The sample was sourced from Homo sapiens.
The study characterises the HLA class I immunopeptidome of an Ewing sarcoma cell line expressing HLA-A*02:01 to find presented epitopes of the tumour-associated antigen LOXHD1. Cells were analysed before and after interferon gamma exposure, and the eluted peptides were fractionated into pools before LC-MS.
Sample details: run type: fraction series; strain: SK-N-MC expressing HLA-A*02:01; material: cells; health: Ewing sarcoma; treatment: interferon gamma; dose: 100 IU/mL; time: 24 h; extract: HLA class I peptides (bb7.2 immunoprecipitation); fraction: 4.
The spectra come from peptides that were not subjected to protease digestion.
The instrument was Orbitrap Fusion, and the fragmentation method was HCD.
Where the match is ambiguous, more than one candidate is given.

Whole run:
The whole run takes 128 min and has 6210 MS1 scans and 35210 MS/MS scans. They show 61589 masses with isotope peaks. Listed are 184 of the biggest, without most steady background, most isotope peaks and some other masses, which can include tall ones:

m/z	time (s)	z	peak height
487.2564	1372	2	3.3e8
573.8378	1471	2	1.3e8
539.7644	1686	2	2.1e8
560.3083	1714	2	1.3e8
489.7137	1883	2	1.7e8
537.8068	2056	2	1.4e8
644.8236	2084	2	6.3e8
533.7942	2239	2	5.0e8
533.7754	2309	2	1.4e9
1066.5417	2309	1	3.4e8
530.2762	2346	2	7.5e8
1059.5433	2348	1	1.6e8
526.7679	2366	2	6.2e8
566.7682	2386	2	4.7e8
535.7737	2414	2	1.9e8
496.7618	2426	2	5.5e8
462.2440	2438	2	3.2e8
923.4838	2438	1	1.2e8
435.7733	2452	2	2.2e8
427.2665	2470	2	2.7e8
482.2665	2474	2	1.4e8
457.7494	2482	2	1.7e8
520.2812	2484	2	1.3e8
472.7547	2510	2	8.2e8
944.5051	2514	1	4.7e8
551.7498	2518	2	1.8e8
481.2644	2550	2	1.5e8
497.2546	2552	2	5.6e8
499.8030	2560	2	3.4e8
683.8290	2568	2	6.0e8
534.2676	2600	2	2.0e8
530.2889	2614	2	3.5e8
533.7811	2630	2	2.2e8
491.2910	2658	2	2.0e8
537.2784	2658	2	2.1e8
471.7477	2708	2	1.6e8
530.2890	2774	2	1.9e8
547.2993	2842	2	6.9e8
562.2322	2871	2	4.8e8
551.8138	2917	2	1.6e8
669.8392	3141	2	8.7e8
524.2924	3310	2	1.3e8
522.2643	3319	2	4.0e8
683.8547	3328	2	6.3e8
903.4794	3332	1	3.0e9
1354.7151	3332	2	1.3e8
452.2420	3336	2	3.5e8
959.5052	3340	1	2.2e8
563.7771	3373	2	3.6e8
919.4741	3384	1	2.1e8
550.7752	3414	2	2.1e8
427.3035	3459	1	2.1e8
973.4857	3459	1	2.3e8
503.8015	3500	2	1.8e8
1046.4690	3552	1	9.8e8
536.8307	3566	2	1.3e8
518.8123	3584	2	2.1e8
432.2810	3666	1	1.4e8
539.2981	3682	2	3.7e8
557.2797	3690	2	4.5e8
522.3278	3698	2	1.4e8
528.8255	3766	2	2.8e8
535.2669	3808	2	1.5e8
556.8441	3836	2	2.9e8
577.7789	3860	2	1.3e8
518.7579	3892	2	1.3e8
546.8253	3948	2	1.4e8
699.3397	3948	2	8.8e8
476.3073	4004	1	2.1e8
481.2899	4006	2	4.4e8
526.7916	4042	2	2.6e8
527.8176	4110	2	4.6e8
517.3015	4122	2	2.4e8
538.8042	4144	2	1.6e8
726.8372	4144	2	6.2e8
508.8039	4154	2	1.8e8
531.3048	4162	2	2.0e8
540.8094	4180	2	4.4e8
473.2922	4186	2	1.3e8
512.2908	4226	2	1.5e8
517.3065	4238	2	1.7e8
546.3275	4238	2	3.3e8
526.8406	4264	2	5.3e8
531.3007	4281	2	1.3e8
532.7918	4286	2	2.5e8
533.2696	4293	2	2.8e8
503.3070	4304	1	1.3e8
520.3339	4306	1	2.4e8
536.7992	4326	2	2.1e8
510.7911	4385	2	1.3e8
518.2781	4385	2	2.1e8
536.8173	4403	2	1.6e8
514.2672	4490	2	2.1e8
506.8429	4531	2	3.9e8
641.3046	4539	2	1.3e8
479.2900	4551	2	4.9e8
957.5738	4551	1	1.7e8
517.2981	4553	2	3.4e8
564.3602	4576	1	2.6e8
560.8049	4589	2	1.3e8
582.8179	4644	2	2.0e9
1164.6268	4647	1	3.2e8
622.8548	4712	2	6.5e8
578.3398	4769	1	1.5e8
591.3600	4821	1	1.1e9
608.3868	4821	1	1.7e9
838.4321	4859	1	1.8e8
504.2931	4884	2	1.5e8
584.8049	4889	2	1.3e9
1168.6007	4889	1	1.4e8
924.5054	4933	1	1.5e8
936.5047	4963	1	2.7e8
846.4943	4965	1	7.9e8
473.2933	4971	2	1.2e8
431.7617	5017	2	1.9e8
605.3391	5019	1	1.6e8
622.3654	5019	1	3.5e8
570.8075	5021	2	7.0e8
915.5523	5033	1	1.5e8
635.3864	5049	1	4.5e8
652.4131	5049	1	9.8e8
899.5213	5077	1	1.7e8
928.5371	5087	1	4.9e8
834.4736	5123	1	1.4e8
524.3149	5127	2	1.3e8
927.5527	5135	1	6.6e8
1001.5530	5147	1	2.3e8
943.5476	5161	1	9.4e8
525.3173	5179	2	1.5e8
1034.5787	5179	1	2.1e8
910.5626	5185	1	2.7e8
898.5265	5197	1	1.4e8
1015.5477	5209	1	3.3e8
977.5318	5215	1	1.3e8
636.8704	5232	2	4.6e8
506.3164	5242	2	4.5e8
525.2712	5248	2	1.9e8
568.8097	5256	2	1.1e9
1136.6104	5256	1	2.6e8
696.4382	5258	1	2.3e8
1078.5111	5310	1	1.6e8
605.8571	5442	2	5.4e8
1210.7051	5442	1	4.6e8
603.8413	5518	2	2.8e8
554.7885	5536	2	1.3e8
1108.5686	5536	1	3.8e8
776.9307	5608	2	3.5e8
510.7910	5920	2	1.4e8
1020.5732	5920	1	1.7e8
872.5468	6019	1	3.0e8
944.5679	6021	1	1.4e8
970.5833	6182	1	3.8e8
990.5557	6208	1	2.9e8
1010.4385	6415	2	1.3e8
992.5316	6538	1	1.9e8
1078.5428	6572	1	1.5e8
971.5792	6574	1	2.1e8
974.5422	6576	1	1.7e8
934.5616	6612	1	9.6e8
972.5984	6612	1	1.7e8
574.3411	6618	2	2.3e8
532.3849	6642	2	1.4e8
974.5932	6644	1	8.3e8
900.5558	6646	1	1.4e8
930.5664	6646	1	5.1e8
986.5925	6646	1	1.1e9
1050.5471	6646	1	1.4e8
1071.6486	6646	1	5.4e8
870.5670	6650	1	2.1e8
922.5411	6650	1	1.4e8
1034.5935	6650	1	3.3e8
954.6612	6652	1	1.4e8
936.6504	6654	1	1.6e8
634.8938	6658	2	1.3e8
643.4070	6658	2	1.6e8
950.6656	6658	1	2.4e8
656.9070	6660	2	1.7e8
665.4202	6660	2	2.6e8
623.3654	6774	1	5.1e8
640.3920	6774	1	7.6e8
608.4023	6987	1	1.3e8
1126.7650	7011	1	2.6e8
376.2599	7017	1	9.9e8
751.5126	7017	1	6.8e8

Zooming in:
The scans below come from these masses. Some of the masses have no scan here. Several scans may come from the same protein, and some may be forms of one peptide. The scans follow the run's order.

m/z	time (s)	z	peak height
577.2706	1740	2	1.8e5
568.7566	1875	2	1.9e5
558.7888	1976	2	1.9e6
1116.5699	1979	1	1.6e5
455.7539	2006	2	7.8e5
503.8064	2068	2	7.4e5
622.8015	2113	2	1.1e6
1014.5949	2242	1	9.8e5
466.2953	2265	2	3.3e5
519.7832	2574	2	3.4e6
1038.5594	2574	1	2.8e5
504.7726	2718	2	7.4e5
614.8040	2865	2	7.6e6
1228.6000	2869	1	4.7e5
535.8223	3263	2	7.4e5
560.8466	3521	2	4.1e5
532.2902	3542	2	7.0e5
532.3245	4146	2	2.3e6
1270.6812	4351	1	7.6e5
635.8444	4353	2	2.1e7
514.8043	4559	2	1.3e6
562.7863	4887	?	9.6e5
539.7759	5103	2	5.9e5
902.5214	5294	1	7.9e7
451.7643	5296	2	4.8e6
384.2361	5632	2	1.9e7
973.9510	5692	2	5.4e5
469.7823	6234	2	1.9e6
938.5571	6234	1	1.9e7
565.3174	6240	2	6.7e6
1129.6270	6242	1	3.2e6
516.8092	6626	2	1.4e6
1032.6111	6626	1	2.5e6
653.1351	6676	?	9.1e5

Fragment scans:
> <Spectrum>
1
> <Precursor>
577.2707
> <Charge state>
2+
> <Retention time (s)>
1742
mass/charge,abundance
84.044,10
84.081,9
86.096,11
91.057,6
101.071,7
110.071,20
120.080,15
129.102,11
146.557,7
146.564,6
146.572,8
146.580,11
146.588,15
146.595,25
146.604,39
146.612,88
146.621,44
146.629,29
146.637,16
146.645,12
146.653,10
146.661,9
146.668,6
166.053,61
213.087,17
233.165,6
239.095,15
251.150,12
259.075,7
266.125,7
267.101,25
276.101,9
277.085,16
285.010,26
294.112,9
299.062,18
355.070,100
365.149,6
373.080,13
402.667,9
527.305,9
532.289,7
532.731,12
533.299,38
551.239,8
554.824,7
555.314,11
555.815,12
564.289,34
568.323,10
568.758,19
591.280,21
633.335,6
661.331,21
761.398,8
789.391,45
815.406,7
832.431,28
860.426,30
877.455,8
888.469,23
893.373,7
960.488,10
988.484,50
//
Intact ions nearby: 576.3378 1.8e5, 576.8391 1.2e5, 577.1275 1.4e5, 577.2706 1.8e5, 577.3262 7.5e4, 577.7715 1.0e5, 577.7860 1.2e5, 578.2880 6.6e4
Leading candidate: FLRDEQAQM(+15.99)
Assignment confidence: 99%
Close rivals: none
Peak identities: 166.053 = y1, 294.112 = y2, 365.149 = y3, 893.373 = y7, 532.289 = b4, 661.331 = b5, 789.391 = b6, 860.426 = b7, 988.484 = b8, 276.101 = y2-H2O, 277.085 = y2-NH3, 233.165 = a2, 633.335 = a5, 761.398 = a6, 832.431 = a7, 960.488 = a8, 568.758 = precursor-NH3^2, 84.044 = immonium E-H2O, 86.096 = immonium L/I, 101.071 = immonium Q, 120.080 = immonium F

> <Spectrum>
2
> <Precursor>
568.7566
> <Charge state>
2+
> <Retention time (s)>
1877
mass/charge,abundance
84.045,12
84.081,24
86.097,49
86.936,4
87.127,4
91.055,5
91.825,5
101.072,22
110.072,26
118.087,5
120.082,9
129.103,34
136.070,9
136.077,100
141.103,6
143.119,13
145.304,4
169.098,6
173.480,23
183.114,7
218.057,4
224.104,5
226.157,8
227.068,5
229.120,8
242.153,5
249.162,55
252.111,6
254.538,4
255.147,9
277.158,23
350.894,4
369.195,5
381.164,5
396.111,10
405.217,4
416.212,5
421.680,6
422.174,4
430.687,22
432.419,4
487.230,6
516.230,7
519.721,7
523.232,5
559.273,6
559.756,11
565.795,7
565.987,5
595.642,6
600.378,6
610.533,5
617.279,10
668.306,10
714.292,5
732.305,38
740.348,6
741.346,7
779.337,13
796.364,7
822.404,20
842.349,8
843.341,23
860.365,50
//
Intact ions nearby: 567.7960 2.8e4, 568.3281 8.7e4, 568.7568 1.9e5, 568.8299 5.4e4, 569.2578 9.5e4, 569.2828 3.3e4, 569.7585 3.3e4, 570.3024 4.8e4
Leading candidate: YLQDTM(+15.99)NHV
Assignment confidence: 99%
Close rivals: none
Peak identities: 118.087 = y1, 255.147 = y2, 369.195 = y3, 516.230 = y4, 617.279 = y5, 732.305 = y6, 860.365 = y7, 430.687 = y7^2, 487.230 = y8^2, 277.158 = b2, 405.217 = b3, 668.306 = y6-CH4SO, 714.292 = y6-H2O, 796.364 = y7-CH4SO, 842.349 = y7-H2O, 843.341 = y7-NH3, 421.680 = y7-H2O^2, 422.174 = y7-NH3^2, 249.162 = a2, 559.756 = precursor-H2O^2, 242.153 = LQ internal, 252.111 = NH internal, 84.045 = immonium Q-NH3, 86.097 = immonium L/I, 101.072 = immonium Q, 110.072 = immonium H, 136.077 = immonium Y

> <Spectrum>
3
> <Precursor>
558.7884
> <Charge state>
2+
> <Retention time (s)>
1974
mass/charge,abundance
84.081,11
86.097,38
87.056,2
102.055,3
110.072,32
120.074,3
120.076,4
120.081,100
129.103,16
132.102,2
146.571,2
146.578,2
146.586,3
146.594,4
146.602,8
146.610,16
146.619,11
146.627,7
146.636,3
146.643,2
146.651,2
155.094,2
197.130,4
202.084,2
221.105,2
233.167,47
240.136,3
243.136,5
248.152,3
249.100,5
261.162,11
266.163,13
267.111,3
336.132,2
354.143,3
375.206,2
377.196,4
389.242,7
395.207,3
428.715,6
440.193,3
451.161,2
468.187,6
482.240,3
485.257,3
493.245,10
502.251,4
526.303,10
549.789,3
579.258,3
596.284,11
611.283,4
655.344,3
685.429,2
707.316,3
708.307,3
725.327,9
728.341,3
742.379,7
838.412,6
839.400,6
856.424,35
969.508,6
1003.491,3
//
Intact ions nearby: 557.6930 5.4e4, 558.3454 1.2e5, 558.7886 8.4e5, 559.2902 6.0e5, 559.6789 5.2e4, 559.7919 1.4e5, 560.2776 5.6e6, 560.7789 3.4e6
Leading candidate: FLNSEHKEI
Assignment confidence: 99%
Close rivals: none
Peak identities: 132.102 = y1, 389.242 = y3, 526.303 = y4, 655.344 = y5, 742.379 = y6, 969.508 = y8, 485.257 = y8^2, 261.162 = b2, 375.206 = b3, 728.341 = b6, 493.245 = b8^2, 243.136 = y2-H2O, 233.167 = a2, 549.789 = precursor-H2O^2, 202.084 = NS internal, 249.100 = EH-H2O internal, 266.163 = HK internal, 267.111 = EH internal, 336.132 = SEH-H2O internal, 354.143 = SEH internal, 377.196 = EHK-H2O internal, 395.207 = EHK internal, 468.187 = NSEH internal, 482.240 = SEHK internal, 84.081 = immonium K-NH3, 86.097 = immonium L/I, 87.056 = immonium N, 102.055 = immonium E, 110.072 = immonium H, 120.081 = immonium F

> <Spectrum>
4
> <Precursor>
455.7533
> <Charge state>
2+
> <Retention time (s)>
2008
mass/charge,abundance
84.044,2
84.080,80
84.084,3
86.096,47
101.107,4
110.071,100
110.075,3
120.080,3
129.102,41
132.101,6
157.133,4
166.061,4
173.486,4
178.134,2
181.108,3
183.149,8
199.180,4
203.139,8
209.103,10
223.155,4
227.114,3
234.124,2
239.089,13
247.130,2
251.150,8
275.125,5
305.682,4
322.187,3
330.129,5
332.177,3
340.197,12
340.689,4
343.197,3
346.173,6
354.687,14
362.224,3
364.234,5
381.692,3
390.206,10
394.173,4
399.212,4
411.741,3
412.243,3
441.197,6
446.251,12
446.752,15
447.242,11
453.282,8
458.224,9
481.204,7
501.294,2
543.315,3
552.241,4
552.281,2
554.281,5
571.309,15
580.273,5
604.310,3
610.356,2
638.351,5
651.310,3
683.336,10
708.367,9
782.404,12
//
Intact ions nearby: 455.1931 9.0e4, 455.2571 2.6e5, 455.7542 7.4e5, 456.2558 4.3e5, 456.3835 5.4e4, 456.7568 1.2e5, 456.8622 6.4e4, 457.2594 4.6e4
Leading candidate: KVDDIHAI
Assignment confidence: 99%
Close rivals: none
Peak identities: 132.101 = y1, 203.139 = y2, 340.197 = y3, 453.282 = y4, 683.336 = y6, 782.404 = y7, 343.197 = b3, 458.224 = b4, 571.309 = b5, 708.367 = b6, 354.687 = b6^2, 390.206 = b7^2, 322.187 = y3-H2O, 441.197 = b4-NH3, 554.281 = b5-NH3, 346.173 = b6-NH3^2, 381.692 = b7-NH3^2, 101.107 = a1, 543.315 = a5, 446.752 = precursor-H2O^2, 447.242 = precursor-NH3^2, 181.108 = HA-CO internal, 209.103 = HA internal, 223.155 = IH-CO internal, 251.150 = IH internal, 330.129 = VDD internal, 481.204 = DDIH internal, 84.080 = immonium K-NH3, 86.096 = immonium L/I, 110.071 = immonium H

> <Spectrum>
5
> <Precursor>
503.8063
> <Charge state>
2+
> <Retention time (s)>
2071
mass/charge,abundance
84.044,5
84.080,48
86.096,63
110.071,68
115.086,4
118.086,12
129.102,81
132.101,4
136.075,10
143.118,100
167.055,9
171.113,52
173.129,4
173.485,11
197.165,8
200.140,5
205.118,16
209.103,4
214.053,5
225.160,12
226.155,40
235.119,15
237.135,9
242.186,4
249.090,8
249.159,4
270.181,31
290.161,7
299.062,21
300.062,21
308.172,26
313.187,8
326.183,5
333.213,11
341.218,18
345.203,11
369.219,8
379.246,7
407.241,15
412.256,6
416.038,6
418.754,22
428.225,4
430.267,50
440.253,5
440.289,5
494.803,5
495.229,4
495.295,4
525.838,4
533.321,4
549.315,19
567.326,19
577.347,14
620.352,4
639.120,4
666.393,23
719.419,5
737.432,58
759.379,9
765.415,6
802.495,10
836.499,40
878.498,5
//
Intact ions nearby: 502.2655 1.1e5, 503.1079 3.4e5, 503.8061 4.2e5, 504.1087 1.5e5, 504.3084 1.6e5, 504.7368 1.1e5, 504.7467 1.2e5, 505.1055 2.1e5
Leading candidate: GLVAVHPKSV
Assignment confidence: 99%
Close rivals: none
Peak identities: 118.086 = y1, 205.118 = y2, 333.213 = y3, 430.267 = y4, 567.326 = y5, 666.393 = y6, 737.432 = y7, 369.219 = y7^2, 836.499 = y8, 418.754 = y8^2, 171.113 = b2, 270.181 = b3, 341.218 = b4, 440.289 = b5, 577.347 = b6, 802.495 = b8, 412.256 = y4-H2O, 549.315 = y5-H2O, 719.419 = y7-H2O, 143.118 = a2, 242.186 = a3, 494.803 = precursor-H2O^2, 495.295 = precursor-NH3^2, 226.155 = PK internal, 235.119 = HP internal, 237.135 = VH internal, 308.172 = AVH internal, 313.187 = PKS internal, 407.241 = VAVH internal, 84.080 = immonium K-NH3, 86.096 = immonium L/I, 110.071 = immonium H

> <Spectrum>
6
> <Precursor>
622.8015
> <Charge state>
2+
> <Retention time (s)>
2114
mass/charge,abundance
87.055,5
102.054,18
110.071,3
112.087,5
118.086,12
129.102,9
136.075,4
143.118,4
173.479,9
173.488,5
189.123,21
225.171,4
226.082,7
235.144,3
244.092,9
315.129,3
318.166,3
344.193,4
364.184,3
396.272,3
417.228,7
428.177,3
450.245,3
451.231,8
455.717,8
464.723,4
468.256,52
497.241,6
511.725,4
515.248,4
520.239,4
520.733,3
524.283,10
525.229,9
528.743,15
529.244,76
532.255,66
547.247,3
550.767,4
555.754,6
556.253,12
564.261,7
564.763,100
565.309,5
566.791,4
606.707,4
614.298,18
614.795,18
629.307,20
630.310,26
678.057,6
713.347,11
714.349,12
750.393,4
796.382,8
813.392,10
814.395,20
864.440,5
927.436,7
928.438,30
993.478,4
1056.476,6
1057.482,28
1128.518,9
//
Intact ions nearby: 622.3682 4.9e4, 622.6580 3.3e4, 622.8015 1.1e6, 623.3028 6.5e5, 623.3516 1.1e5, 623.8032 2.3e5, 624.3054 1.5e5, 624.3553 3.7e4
Leading candidate: RLM(+15.99)DPPSNEAV
Assignment confidence: 99%
Close rivals: none
Peak identities: 118.086 = y1, 189.123 = y2, 318.166 = y3, 713.347 = y7, 417.228 = b3, 532.255 = b4, 629.307 = b5, 813.392 = b7, 927.436 = b8, 1056.476 = b9, 528.743 = b9^2, 564.261 = b10^2, 468.256 = b4-CH4SO, 565.309 = b5-CH4SO, 315.129 = NEA internal, 428.177 = PSNE internal, 525.229 = PPSNE internal, 87.055 = immonium N, 102.054 = immonium E, 112.087 = immonium R-NH3

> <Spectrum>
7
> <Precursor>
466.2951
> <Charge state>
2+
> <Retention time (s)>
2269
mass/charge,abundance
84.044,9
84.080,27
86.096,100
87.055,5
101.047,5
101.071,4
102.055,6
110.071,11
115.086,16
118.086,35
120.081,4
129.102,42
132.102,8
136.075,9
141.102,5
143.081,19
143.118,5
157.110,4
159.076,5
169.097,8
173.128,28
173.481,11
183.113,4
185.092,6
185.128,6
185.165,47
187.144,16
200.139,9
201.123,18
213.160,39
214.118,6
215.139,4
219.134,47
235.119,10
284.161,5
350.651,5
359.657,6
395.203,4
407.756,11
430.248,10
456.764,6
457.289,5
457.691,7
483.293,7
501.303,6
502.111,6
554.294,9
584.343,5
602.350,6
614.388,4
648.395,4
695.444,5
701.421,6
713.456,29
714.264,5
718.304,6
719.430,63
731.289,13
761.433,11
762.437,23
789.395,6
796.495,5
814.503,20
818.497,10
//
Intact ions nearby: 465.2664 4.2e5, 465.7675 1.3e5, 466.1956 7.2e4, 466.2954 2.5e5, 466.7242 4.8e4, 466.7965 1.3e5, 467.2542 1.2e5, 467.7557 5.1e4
Leading candidate: IVAKTTVTV
Assignment confidence: 99%
Close rivals: none
Peak identities: 118.086 = y1, 219.134 = y2, 648.395 = y6, 719.430 = y7, 818.497 = y8, 213.160 = b2, 614.388 = b6, 713.456 = b7, 814.503 = b8, 407.756 = b8^2, 201.123 = y2-H2O, 701.421 = y7-H2O, 695.444 = b7-H2O, 796.495 = b8-H2O, 185.165 = a2, 457.289 = precursor-H2O^2, 200.139 = AK internal, 84.080 = immonium K-NH3, 86.096 = immonium L/I

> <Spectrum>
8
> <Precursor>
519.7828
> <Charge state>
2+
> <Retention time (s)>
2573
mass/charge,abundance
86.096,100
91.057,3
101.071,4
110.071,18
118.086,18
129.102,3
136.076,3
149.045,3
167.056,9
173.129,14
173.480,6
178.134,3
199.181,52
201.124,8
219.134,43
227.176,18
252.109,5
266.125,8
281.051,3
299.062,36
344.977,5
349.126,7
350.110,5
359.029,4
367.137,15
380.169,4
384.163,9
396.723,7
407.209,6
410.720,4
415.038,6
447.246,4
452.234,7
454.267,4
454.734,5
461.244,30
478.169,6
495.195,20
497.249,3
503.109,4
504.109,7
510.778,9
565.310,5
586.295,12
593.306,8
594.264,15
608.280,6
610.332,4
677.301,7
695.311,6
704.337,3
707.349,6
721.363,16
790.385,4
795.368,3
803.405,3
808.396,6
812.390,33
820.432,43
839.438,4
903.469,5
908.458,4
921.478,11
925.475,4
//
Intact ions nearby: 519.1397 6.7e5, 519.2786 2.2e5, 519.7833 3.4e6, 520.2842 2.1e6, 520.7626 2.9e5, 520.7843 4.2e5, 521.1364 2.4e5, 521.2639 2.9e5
Leading candidate: LIDNHQVTV
Assignment confidence: 99%
Close rivals: none
Peak identities: 118.086 = y1, 219.134 = y2, 812.390 = y7, 925.475 = y8, 227.176 = b2, 593.306 = b5, 721.363 = b6, 820.432 = b7, 410.720 = b7^2, 921.478 = b8, 461.244 = b8^2, 201.124 = y2-H2O, 565.310 = y5-H2O, 795.368 = y7-NH3, 704.337 = b6-NH3, 803.405 = b7-NH3, 903.469 = b8-H2O, 452.234 = b8-H2O^2, 199.181 = a2, 510.778 = precursor-H2O^2, 252.109 = NH internal, 266.125 = HQ internal, 367.137 = DNH internal, 380.169 = NHQ internal, 495.195 = DNHQ internal, 86.096 = immonium L/I, 101.071 = immonium Q, 110.071 = immonium H
Another precursor seems to contribute: SIDRNPPQL, 2+, precursor 520.28. Ions: 454.267 = y4, 586.295 = b5, 839.438 = y7, 908.458 = b8

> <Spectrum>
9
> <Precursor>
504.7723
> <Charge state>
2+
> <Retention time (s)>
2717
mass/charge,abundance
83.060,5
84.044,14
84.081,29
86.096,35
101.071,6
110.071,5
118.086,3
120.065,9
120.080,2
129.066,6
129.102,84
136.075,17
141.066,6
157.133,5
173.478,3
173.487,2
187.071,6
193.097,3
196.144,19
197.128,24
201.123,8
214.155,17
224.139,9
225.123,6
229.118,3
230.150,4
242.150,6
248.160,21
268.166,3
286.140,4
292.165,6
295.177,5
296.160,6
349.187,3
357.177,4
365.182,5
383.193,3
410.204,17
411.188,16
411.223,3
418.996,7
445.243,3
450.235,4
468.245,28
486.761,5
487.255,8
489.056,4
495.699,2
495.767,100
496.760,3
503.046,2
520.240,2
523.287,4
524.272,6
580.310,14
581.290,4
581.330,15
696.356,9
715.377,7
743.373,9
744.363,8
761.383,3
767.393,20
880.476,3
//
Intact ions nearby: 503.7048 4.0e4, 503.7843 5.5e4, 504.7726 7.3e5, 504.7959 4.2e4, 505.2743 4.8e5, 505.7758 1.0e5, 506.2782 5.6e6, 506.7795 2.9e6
Leading candidate: QLADIGYKT
Assignment confidence: 99%
Close rivals: none
Peak identities: 120.065 = y1, 248.160 = y2, 411.223 = y3, 468.245 = y4, 581.330 = y5, 696.356 = y6, 767.393 = y7, 880.476 = y8, 242.150 = b2, 761.383 = b7, 445.243 = b8^2, 230.150 = y2-H2O, 450.235 = y4-H2O, 224.139 = b2-H2O, 225.123 = b2-NH3, 295.177 = b3-H2O, 296.160 = b3-NH3, 410.204 = b4-H2O, 411.188 = b4-NH3, 523.287 = b5-H2O, 524.272 = b5-NH3, 580.310 = b6-H2O, 581.290 = b6-NH3, 743.373 = b7-H2O, 744.363 = b7-NH3, 101.071 = a1, 214.155 = a2, 495.767 = precursor-H2O^2, 187.071 = AD internal, 201.123 = DI-CO internal, 229.118 = DI internal, 286.140 = DIG internal, 292.165 = YK internal, 349.187 = GYK internal, 357.177 = ADIG internal, 84.044 = immonium Q-NH3, 84.081 = immonium K-NH3, 86.096 = immonium L/I, 136.075 = immonium Y

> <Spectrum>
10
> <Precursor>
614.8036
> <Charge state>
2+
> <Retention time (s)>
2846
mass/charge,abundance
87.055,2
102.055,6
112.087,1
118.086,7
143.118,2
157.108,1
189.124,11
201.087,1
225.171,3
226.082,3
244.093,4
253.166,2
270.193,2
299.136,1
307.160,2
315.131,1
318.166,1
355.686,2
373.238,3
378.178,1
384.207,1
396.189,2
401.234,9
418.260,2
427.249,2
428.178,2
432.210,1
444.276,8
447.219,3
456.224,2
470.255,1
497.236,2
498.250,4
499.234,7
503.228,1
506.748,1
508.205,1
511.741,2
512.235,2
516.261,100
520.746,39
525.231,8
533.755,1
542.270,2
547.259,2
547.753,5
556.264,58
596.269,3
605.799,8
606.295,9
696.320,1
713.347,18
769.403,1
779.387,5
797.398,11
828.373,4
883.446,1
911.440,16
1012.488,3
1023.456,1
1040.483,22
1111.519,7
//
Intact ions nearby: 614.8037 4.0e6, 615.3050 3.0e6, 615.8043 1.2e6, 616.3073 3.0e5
Relative to scan 6, this peptide measures about 16.00 Da lighter. Recurring here: scan 6's y1, y2, y3 and y7. Moved by the same mass: that scan's b3 to 401.234, b4 to 516.261, b7 to 797.398, b8 to 911.440, b9 to 1040.483.
Leading candidate: RLMDPPSNEAV
Assignment confidence: 99%
Close rivals: none
Peak identities: 118.086 = y1, 189.124 = y2, 318.166 = y3, 432.210 = y4, 713.347 = y7, 828.373 = y8, 270.193 = b2, 401.234 = b3, 516.261 = b4, 307.160 = b5^2, 355.686 = b6^2, 797.398 = b7, 911.440 = b8, 456.224 = b8^2, 1040.483 = b9, 520.746 = b9^2, 1111.519 = b10, 556.264 = b10^2, 696.320 = y7-NH3, 253.166 = b2-NH3, 384.207 = b3-NH3, 498.250 = b4-H2O, 499.234 = b4-NH3, 779.387 = b7-H2O, 447.219 = b8-H2O^2, 1023.456 = b9-NH3, 511.741 = b9-H2O^2, 512.235 = b9-NH3^2, 547.259 = b10-H2O^2, 547.753 = b10-NH3^2, 373.238 = a3, 769.403 = a7, 883.446 = a8, 1012.488 = a9, 605.799 = precursor-H2O^2, 606.295 = precursor-NH3^2, 201.087 = EA internal, 226.082 = NE-H2O internal, 244.093 = NE internal, 299.136 = PSN internal, 315.131 = NEA internal, 396.189 = PPSN internal, 428.178 = PSNE internal, 525.231 = PPSNE internal, 596.269 = PPSNEA internal, 87.055 = immonium N, 102.055 = immonium E, 112.087 = immonium R-NH3

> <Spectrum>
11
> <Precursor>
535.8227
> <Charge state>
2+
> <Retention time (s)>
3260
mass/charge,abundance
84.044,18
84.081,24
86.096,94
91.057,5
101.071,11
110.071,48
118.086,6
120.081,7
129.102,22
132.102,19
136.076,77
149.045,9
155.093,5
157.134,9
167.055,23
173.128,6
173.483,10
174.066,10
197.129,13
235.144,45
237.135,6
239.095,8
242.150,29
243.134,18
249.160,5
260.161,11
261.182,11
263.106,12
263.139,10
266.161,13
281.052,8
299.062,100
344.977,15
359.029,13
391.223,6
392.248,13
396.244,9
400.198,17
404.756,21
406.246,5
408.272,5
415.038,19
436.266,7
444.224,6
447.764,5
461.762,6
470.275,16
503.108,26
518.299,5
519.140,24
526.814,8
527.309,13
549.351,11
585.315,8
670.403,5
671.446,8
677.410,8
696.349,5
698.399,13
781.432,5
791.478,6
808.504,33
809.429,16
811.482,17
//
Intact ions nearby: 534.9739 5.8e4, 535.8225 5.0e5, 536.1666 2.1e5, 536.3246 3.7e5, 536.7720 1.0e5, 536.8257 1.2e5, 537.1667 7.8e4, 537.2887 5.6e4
Leading candidate: YVHKGLLQL
Assignment confidence: 99%
Close rivals: none
Peak identities: 132.102 = y1, 260.161 = y2, 671.446 = y6, 808.504 = y7, 404.756 = y7^2, 263.139 = b2, 400.198 = b3, 585.315 = b5, 698.399 = b6, 811.482 = b7, 406.246 = b7^2, 470.275 = b8^2, 242.150 = y2-H2O, 243.134 = y2-NH3, 791.478 = y7-NH3, 396.244 = y7-NH3^2, 461.762 = b8-NH3^2, 235.144 = a2, 670.403 = a6, 526.814 = precursor-H2O^2, 527.309 = precursor-NH3^2, 237.135 = VH internal, 266.161 = HK internal, 436.266 = HKGL internal, 84.044 = immonium Q-NH3, 84.081 = immonium K-NH3, 86.096 = immonium L/I, 101.071 = immonium Q, 110.071 = immonium H, 136.076 = immonium Y

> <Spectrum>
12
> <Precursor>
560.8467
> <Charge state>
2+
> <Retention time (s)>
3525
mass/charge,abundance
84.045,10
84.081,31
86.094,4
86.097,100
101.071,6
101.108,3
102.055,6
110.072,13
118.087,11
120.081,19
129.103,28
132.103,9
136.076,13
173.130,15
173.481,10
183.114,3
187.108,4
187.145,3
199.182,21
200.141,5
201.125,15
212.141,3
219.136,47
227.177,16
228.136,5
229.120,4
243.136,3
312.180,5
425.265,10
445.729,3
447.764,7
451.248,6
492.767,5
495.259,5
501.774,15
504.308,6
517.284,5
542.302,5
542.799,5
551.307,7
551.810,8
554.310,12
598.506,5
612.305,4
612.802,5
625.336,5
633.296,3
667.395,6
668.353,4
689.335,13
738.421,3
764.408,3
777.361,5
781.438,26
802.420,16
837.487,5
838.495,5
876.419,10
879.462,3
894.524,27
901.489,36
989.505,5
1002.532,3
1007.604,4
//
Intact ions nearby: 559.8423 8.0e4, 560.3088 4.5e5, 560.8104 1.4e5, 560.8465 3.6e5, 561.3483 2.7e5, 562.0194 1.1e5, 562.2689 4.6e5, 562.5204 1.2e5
Leading candidate: ILLNIEHRI
Assignment confidence: 99%
Close rivals: none
Peak identities: 132.103 = y1, 425.265 = y3, 554.310 = y4, 667.395 = y5, 781.438 = y6, 894.524 = y7, 447.764 = y7^2, 1007.604 = y8, 504.308 = y8^2, 227.177 = b2, 764.408 = y6-NH3, 199.182 = a2, 84.045 = immonium E-H2O, 86.097 = immonium L/I, 102.055 = immonium E, 110.072 = immonium H

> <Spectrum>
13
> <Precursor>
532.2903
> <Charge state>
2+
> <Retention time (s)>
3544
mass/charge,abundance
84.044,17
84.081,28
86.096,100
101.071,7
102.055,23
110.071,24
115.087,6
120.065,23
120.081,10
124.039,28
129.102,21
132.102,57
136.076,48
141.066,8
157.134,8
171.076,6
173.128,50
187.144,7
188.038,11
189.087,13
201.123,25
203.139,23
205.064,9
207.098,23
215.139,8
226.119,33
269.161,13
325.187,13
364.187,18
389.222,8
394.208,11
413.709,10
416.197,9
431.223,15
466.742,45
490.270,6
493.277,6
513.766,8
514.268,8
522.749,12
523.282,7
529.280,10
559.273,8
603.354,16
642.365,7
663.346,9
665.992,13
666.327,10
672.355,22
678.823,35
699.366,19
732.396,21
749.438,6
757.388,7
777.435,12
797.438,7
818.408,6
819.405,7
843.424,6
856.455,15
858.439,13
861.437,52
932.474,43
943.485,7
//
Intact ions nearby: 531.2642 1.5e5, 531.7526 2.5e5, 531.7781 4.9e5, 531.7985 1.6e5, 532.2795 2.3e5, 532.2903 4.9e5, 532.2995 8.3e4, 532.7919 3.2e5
Leading candidate: KM(+15.99)ITIEEAL
Assignment confidence: 99%
Close rivals: none
Peak identities: 132.102 = y1, 203.139 = y2, 389.222 = b3, 490.270 = b4, 603.354 = b5, 732.396 = b6, 861.437 = b7, 431.223 = b7^2, 932.474 = b8, 466.742 = b8^2, 797.438 = b7-CH4SO, 843.424 = b7-H2O, 523.282 = precursor-H2O^2, 84.044 = immonium E-H2O, 84.081 = immonium K-NH3, 86.096 = immonium L/I, 102.055 = immonium E

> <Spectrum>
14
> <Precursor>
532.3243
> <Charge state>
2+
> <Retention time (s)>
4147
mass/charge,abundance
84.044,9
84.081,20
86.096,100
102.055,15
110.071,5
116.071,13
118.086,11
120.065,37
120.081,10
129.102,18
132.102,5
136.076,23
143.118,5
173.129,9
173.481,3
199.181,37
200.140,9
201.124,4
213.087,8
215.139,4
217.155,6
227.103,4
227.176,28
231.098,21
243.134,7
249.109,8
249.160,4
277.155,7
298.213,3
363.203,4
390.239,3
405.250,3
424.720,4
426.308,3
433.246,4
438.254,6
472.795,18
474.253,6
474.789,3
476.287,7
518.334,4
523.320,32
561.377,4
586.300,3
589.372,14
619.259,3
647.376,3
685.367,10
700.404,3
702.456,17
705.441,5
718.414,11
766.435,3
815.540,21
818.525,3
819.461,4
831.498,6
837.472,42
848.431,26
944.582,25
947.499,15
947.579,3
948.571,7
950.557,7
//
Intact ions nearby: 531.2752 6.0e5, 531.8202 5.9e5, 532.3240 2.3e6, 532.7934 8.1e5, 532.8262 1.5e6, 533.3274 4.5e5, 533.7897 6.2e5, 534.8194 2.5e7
Leading candidate: ILAKYLLET
Assignment confidence: 99%
Close rivals: none
Peak identities: 120.065 = y1, 249.109 = y2, 766.435 = y6, 837.472 = y7, 950.557 = y8, 227.176 = b2, 298.213 = b3, 426.308 = b4, 589.372 = b5, 702.456 = b6, 815.540 = b7, 944.582 = b8, 472.795 = b8^2, 102.055 = y1-H2O, 231.098 = y2-H2O, 819.461 = y7-H2O, 199.181 = a2, 561.377 = a5, 523.320 = precursor-H2O^2, 215.139 = LE-CO internal, 243.134 = LE internal, 249.160 = YL-CO internal, 277.155 = YL internal, 363.203 = AKY internal, 390.239 = YLL internal, 405.250 = KYL internal, 476.287 = LAKY internal, 518.334 = KYLL internal, 84.044 = immonium E-H2O, 84.081 = immonium K-NH3, 86.096 = immonium L/I, 136.076 = immonium Y
Another precursor seems to contribute: KAWAEVYVV, 2+, precursor 532.79. Ions: 118.086 = y1, 200.140 = b2, 217.155 = y2, 586.300 = b5, 685.367 = b6, 848.431 = b7, 947.499 = b8

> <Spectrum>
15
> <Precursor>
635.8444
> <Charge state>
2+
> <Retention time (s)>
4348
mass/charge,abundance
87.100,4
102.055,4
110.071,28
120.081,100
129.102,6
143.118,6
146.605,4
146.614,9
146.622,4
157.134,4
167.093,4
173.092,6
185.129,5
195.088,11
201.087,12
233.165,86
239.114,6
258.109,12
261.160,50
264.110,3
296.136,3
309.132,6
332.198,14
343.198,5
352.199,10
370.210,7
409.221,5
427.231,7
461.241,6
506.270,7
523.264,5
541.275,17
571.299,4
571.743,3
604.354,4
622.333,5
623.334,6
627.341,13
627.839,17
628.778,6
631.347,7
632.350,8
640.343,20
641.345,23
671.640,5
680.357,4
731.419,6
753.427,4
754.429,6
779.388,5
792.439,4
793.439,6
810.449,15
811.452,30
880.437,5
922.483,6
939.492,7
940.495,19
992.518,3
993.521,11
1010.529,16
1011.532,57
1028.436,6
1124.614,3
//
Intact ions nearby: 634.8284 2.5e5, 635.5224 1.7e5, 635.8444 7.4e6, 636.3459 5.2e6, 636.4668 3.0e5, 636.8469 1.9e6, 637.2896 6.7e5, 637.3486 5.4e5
Leading candidate: FLAEGIVNGHTL
Assignment confidence: 99%
Close rivals: none
Peak identities: 370.210 = y3, 427.231 = y4, 541.275 = y5, 640.343 = y6, 753.427 = y7, 810.449 = y8, 939.492 = y9, 1010.529 = y10, 261.160 = b2, 332.198 = b3, 461.241 = b4, 631.347 = b6, 352.199 = y3-H2O, 409.221 = y4-H2O, 523.264 = y5-H2O, 622.333 = y6-H2O, 792.439 = y8-H2O, 992.518 = y10-H2O, 233.165 = a2, 157.134 = LA-CO internal, 167.093 = GH-CO internal, 173.092 = AE-CO internal, 185.129 = LA internal, 195.088 = GH internal, 201.087 = AE internal, 239.114 = HT internal, 258.109 = AEG internal, 296.136 = GHT internal, 309.132 = NGH internal, 102.055 = immonium E, 110.071 = immonium H, 120.081 = immonium F

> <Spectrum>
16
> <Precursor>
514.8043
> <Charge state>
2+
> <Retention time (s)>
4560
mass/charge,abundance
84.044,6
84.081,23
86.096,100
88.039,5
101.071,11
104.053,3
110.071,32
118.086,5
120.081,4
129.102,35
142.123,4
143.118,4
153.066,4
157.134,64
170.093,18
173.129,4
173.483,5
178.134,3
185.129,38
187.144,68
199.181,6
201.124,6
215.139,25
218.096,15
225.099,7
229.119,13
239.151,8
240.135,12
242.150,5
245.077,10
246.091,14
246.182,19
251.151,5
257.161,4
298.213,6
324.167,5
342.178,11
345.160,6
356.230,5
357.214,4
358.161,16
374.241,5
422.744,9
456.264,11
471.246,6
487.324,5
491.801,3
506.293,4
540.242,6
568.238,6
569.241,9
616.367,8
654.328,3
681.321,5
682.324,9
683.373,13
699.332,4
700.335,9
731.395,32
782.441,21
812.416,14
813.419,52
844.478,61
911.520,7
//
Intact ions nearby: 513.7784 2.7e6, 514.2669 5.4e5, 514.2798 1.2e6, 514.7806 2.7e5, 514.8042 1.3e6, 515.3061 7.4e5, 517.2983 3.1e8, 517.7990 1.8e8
Leading candidate: ALLDELQKV
Assignment confidence: 99%
Close rivals: none
Peak identities: 118.086 = y1, 246.182 = y2, 374.241 = y3, 487.324 = y4, 616.367 = y5, 731.395 = y6, 844.478 = y7, 422.744 = y7^2, 185.129 = b2, 298.213 = b3, 911.520 = b8, 456.264 = b8^2, 356.230 = y3-H2O, 357.214 = y3-NH3, 157.134 = a2, 506.293 = precursor-NH3^2, 201.124 = LD-CO internal, 229.119 = LD internal, 242.150 = LQ internal, 245.077 = DE internal, 257.161 = QK internal, 358.161 = LDE internal, 471.246 = LLDE internal, 84.044 = immonium E-H2O, 84.081 = immonium K-NH3, 86.096 = immonium L/I, 88.039 = immonium D, 101.071 = immonium Q
Another precursor seems to contribute: NMVDIIHSV, 2+, precursor 514.27. Ions: 246.091 = b2, 342.178 = y3, 345.160 = b3, 683.373 = y6, 782.441 = y7

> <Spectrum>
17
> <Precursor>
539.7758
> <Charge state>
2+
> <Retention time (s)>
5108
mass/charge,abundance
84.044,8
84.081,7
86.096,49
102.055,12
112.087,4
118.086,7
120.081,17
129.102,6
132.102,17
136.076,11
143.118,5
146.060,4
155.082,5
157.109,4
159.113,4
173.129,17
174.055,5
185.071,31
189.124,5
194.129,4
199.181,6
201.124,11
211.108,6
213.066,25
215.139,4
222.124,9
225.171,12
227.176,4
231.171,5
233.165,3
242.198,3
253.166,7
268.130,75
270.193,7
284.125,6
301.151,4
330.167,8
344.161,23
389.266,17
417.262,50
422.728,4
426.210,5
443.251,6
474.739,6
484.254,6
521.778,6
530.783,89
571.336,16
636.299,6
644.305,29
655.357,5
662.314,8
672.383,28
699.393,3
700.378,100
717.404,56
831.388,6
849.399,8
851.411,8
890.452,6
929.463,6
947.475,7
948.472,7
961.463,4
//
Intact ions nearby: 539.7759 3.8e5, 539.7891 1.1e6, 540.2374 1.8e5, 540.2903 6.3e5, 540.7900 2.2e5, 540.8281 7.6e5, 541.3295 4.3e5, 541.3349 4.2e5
Leading candidate: SLEIFQNEV
Assignment confidence: 95%
Close rivals: none
Peak identities: 118.086 = y1, 636.299 = y5, 201.124 = b2, 330.167 = b3, 443.251 = b4, 961.463 = b8, 173.129 = a2, 84.044 = immonium E-H2O, 86.096 = immonium L/I, 102.055 = immonium E, 120.081 = immonium F

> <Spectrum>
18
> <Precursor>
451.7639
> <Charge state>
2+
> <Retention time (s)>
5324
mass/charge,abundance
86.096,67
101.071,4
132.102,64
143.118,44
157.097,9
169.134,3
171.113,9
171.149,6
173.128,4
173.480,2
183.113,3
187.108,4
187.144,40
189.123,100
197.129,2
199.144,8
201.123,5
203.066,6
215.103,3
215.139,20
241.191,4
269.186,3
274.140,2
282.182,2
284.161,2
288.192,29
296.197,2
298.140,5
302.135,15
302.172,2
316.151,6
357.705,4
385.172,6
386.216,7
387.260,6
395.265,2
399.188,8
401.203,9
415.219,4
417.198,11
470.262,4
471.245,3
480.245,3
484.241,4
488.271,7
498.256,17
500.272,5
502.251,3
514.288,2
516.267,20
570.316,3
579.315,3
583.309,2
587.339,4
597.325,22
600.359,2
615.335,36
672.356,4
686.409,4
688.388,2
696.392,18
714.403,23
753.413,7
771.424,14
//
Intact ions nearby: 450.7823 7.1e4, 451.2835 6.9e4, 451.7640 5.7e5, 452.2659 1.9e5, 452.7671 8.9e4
Leading candidate: TLSDVVVGL
Assignment confidence: 99%
Close rivals: none
Peak identities: 132.102 = y1, 189.123 = y2, 288.192 = y3, 387.260 = y4, 688.388 = y7, 215.139 = b2, 302.172 = b3, 417.198 = b4, 516.267 = b5, 615.335 = b6, 714.403 = b7, 771.424 = b8, 171.113 = y2-H2O, 197.129 = b2-H2O, 284.161 = b3-H2O, 399.188 = b4-H2O, 498.256 = b5-H2O, 597.325 = b6-H2O, 696.392 = b7-H2O, 753.413 = b8-H2O, 187.144 = a2, 488.271 = a5, 587.339 = a6, 686.409 = a7, 157.097 = VG internal, 171.149 = VV-CO internal, 173.128 = LS-CO internal, 183.113 = LS-H2O internal, 187.108 = DV-CO internal, 199.144 = VV internal, 201.123 = LS internal, 203.066 = SD internal, 215.103 = DV internal, 298.140 = LSD-H2O internal, 302.135 = SDV internal, 316.151 = LSD internal, 401.203 = SDVV internal, 415.219 = LSDV internal, 86.096 = immonium L/I

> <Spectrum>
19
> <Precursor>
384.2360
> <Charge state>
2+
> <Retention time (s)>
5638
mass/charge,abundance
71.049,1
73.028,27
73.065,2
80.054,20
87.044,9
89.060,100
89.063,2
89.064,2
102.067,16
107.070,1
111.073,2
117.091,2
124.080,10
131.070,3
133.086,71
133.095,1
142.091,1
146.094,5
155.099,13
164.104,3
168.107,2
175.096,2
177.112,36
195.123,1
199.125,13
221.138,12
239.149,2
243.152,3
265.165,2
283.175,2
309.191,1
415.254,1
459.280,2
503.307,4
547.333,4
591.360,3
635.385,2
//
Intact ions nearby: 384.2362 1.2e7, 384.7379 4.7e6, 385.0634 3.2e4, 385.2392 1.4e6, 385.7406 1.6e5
Leading candidate: unassigned

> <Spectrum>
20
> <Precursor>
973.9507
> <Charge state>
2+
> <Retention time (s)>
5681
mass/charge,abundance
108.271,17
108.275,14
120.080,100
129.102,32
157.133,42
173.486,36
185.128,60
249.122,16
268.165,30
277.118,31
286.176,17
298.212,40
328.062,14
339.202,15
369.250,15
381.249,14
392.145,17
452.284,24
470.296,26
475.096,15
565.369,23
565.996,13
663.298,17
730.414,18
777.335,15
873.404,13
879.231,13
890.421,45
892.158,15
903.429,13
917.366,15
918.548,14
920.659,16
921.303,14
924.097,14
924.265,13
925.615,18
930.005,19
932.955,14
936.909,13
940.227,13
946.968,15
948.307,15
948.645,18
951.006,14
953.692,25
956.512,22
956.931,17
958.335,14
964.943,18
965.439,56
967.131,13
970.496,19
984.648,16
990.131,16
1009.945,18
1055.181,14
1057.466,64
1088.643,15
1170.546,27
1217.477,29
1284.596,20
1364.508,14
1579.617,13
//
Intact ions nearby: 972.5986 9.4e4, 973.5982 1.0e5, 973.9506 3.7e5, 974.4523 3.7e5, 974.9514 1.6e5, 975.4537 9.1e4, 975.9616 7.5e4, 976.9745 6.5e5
Leading candidate: unknown

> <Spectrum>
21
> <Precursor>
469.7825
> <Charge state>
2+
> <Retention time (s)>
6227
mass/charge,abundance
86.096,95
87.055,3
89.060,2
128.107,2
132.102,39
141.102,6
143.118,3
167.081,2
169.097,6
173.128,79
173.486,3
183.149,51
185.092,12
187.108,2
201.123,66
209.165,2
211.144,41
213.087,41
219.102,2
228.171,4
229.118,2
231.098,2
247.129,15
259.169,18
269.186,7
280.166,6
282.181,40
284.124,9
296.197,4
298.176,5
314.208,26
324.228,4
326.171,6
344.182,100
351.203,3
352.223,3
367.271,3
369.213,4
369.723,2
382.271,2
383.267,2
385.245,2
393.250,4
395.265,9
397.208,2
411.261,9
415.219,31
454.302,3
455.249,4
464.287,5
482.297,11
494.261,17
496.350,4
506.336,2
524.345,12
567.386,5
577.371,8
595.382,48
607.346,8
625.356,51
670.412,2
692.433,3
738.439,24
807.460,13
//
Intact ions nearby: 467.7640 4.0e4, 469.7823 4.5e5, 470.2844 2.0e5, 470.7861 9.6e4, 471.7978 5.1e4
Leading candidate: SLLPIAPDL
Assignment confidence: 99%
Close rivals: none
Peak identities: 132.102 = y1, 247.129 = y2, 344.182 = y3, 415.219 = y4, 625.356 = y6, 738.439 = y7, 201.123 = b2, 314.208 = b3, 411.261 = b4, 524.345 = b5, 595.382 = b6, 692.433 = b7, 807.460 = b8, 229.118 = y2-H2O, 326.171 = y3-H2O, 397.208 = y4-H2O, 607.346 = y6-H2O, 296.197 = b3-H2O, 393.250 = b4-H2O, 506.336 = b5-H2O, 577.371 = b6-H2O, 173.128 = a2, 383.267 = a4, 496.350 = a5, 567.386 = a6, 141.102 = AP-CO internal, 169.097 = AP internal, 183.149 = LP-CO internal, 185.092 = PD-CO internal, 211.144 = LP internal, 213.087 = PD internal, 282.181 = PIA internal, 284.124 = APD internal, 324.228 = LLP internal, 395.265 = LPIA internal, 494.261 = PIAPD internal, 86.096 = immonium L/I

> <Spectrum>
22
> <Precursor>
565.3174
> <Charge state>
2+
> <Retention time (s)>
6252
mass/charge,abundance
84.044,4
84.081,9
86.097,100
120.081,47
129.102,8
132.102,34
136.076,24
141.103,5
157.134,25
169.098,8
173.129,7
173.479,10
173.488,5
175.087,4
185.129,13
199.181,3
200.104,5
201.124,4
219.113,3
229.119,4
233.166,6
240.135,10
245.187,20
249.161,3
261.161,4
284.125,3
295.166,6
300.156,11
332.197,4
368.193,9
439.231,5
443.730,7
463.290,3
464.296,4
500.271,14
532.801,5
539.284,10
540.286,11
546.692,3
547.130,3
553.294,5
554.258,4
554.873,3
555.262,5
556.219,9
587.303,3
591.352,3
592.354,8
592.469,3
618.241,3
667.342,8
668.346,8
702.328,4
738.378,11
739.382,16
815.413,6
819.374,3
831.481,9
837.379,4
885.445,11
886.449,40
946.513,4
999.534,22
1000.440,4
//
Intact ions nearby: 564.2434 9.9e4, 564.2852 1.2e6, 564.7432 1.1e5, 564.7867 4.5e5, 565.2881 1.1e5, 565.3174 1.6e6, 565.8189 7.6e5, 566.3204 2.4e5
Leading candidate: ALDPAAQAFLL
Assignment confidence: 99%
Close rivals: none
Peak identities: 132.102 = y1, 245.187 = y2, 463.290 = y4, 591.352 = y5, 185.129 = b2, 300.156 = b3, 539.284 = b6, 667.342 = b7, 738.378 = b8, 885.445 = b9, 157.134 = a2, 141.103 = PA-CO internal, 169.098 = PA internal, 200.104 = AQ internal, 201.124 = LD-CO internal, 219.113 = AF internal, 229.119 = LD internal, 233.166 = FL-CO internal, 240.135 = PAA internal, 261.161 = FL internal, 284.125 = DPA internal, 332.197 = AFL internal, 368.193 = PAAQ internal, 439.231 = PAAQA internal, 84.044 = immonium Q-NH3, 86.097 = immonium L/I, 120.081 = immonium F

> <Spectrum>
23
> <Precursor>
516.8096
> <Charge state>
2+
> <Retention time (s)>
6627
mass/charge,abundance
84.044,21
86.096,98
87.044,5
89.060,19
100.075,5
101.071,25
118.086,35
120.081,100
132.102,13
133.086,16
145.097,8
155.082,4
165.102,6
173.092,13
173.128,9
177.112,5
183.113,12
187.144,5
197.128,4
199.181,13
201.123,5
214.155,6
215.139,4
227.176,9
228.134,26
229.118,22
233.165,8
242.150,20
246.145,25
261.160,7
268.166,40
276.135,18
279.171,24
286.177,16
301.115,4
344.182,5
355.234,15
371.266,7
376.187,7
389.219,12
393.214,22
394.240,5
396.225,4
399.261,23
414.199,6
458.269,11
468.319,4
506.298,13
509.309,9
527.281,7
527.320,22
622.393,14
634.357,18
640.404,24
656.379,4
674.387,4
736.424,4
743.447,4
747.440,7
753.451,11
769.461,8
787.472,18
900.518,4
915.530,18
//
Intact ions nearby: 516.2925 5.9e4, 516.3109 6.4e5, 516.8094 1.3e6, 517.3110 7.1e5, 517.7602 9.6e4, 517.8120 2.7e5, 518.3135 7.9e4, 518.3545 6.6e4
Leading candidate: ATIIQLFQV
Assignment confidence: 99%
Close rivals: none
Peak identities: 118.086 = y1, 246.145 = y2, 393.214 = y3, 506.298 = y4, 634.357 = y5, 747.440 = y6, 173.092 = b2, 286.177 = b3, 399.261 = b4, 527.320 = b5, 640.404 = b6, 787.472 = b7, 915.530 = b8, 100.075 = y1-H2O, 228.134 = y2-H2O, 229.118 = y2-NH3, 376.187 = y3-NH3, 155.082 = b2-H2O, 268.166 = b3-H2O, 509.309 = b5-H2O, 622.393 = b6-H2O, 769.461 = b7-H2O, 145.097 = a2, 371.266 = a4, 187.144 = TI-CO internal, 197.128 = TI-H2O internal, 199.181 = II-CO internal, 214.155 = IQ-CO internal, 215.139 = TI internal, 227.176 = II internal, 233.165 = LF-CO internal, 242.150 = IQ internal, 261.160 = LF internal, 276.135 = FQ internal, 355.234 = IIQ internal, 389.219 = QLF internal, 468.319 = IIQL internal, 84.044 = immonium Q-NH3, 86.096 = immonium L/I, 101.071 = immonium Q, 120.081 = immonium F

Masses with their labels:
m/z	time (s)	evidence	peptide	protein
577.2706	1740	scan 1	FLRDEQAQM(+15.99)	GRWD1
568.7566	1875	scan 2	YLQDTM(+15.99)NHV	MTOR
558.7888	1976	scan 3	FLNSEHKEI	MTOR
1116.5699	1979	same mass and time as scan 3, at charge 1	FLNSEHKEI	MTOR
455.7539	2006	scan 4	KVDDIHAI	RACGAP1
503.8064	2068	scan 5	GLVAVHPKSV	DHX36
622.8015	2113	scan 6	RLM(+15.99)DPPSNEAV	DHX36
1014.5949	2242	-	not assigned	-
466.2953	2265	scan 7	IVAKTTVTV	RACGAP1
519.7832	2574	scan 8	LIDNHQVTV	DHX36
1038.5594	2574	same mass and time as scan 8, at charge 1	LIDNHQVTV	DHX36
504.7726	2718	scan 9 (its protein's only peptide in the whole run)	QLADIGYKT	COX14 (rests on one peptide)
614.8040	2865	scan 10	RLMDPPSNEAV	DHX36
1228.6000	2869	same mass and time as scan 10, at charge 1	RLMDPPSNEAV	DHX36
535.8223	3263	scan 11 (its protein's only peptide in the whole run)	YVHKGLLQL	TOMM70 (rests on one peptide)
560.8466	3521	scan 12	ILLNIEHRI	MTOR
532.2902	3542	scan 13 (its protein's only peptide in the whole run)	KM(+15.99)ITIEEAL	SASH1 (rests on one peptide)
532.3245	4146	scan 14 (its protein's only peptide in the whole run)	ILAKYLLET	NAMPT (rests on one peptide)
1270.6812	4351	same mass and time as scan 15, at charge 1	FLAEGIVNGHTL	ELP4
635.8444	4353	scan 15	FLAEGIVNGHTL	ELP4
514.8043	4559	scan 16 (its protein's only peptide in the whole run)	ALLDELQKV	WDR81 (rests on one peptide)
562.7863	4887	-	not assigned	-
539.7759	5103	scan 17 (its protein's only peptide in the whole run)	SLEIFQNEV	ERP44 (rests on one peptide)
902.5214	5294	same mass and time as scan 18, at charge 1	TLSDVVVGL	ELP4
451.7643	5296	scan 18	TLSDVVVGL	ELP4
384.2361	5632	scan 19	not assigned	-
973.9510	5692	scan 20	not assigned	-
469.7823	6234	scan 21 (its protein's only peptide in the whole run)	SLLPIAPDL	GPATCH8 (rests on one peptide)
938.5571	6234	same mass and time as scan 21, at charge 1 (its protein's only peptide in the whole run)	SLLPIAPDL	GPATCH8 (rests on one peptide)
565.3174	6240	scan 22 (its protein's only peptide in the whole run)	ALDPAAQAFLL	PPP1R15B (rests on one peptide)
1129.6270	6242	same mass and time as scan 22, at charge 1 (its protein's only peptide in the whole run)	ALDPAAQAFLL	PPP1R15B (rests on one peptide)
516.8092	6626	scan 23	ATIIQLFQV	ECT2
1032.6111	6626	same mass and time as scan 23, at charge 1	ATIIQLFQV	ECT2
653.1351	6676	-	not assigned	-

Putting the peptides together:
- Scans 2, 3 and 12: 3 peptides of Serine/threonine-protein kinase mTOR (MTOR, P42345). These scans cover residues 412-420, 610-618 and 2259-2267 of its 2549 residues.
- Scans 4 and 7: 2 peptides of Rac GTPase-activating protein 1 (RACGAP1, Q9H0H5). These scans cover residues 215-223 and 411-418 of its 632 residues.
- Scans 5, 6, 8 and 10: 3 peptides of ATP-dependent DNA/RNA helicase DHX36 (DHX36, Q9H2U1). These scans cover residues 219-227, 657-667 and 865-874 of its 1008 residues.
- Scans 15 and 18: 2 peptides of Elongator complex protein 4 (ELP4, Q96EB1). These scans cover residues 102-113 and 319-327 of its 424 residues.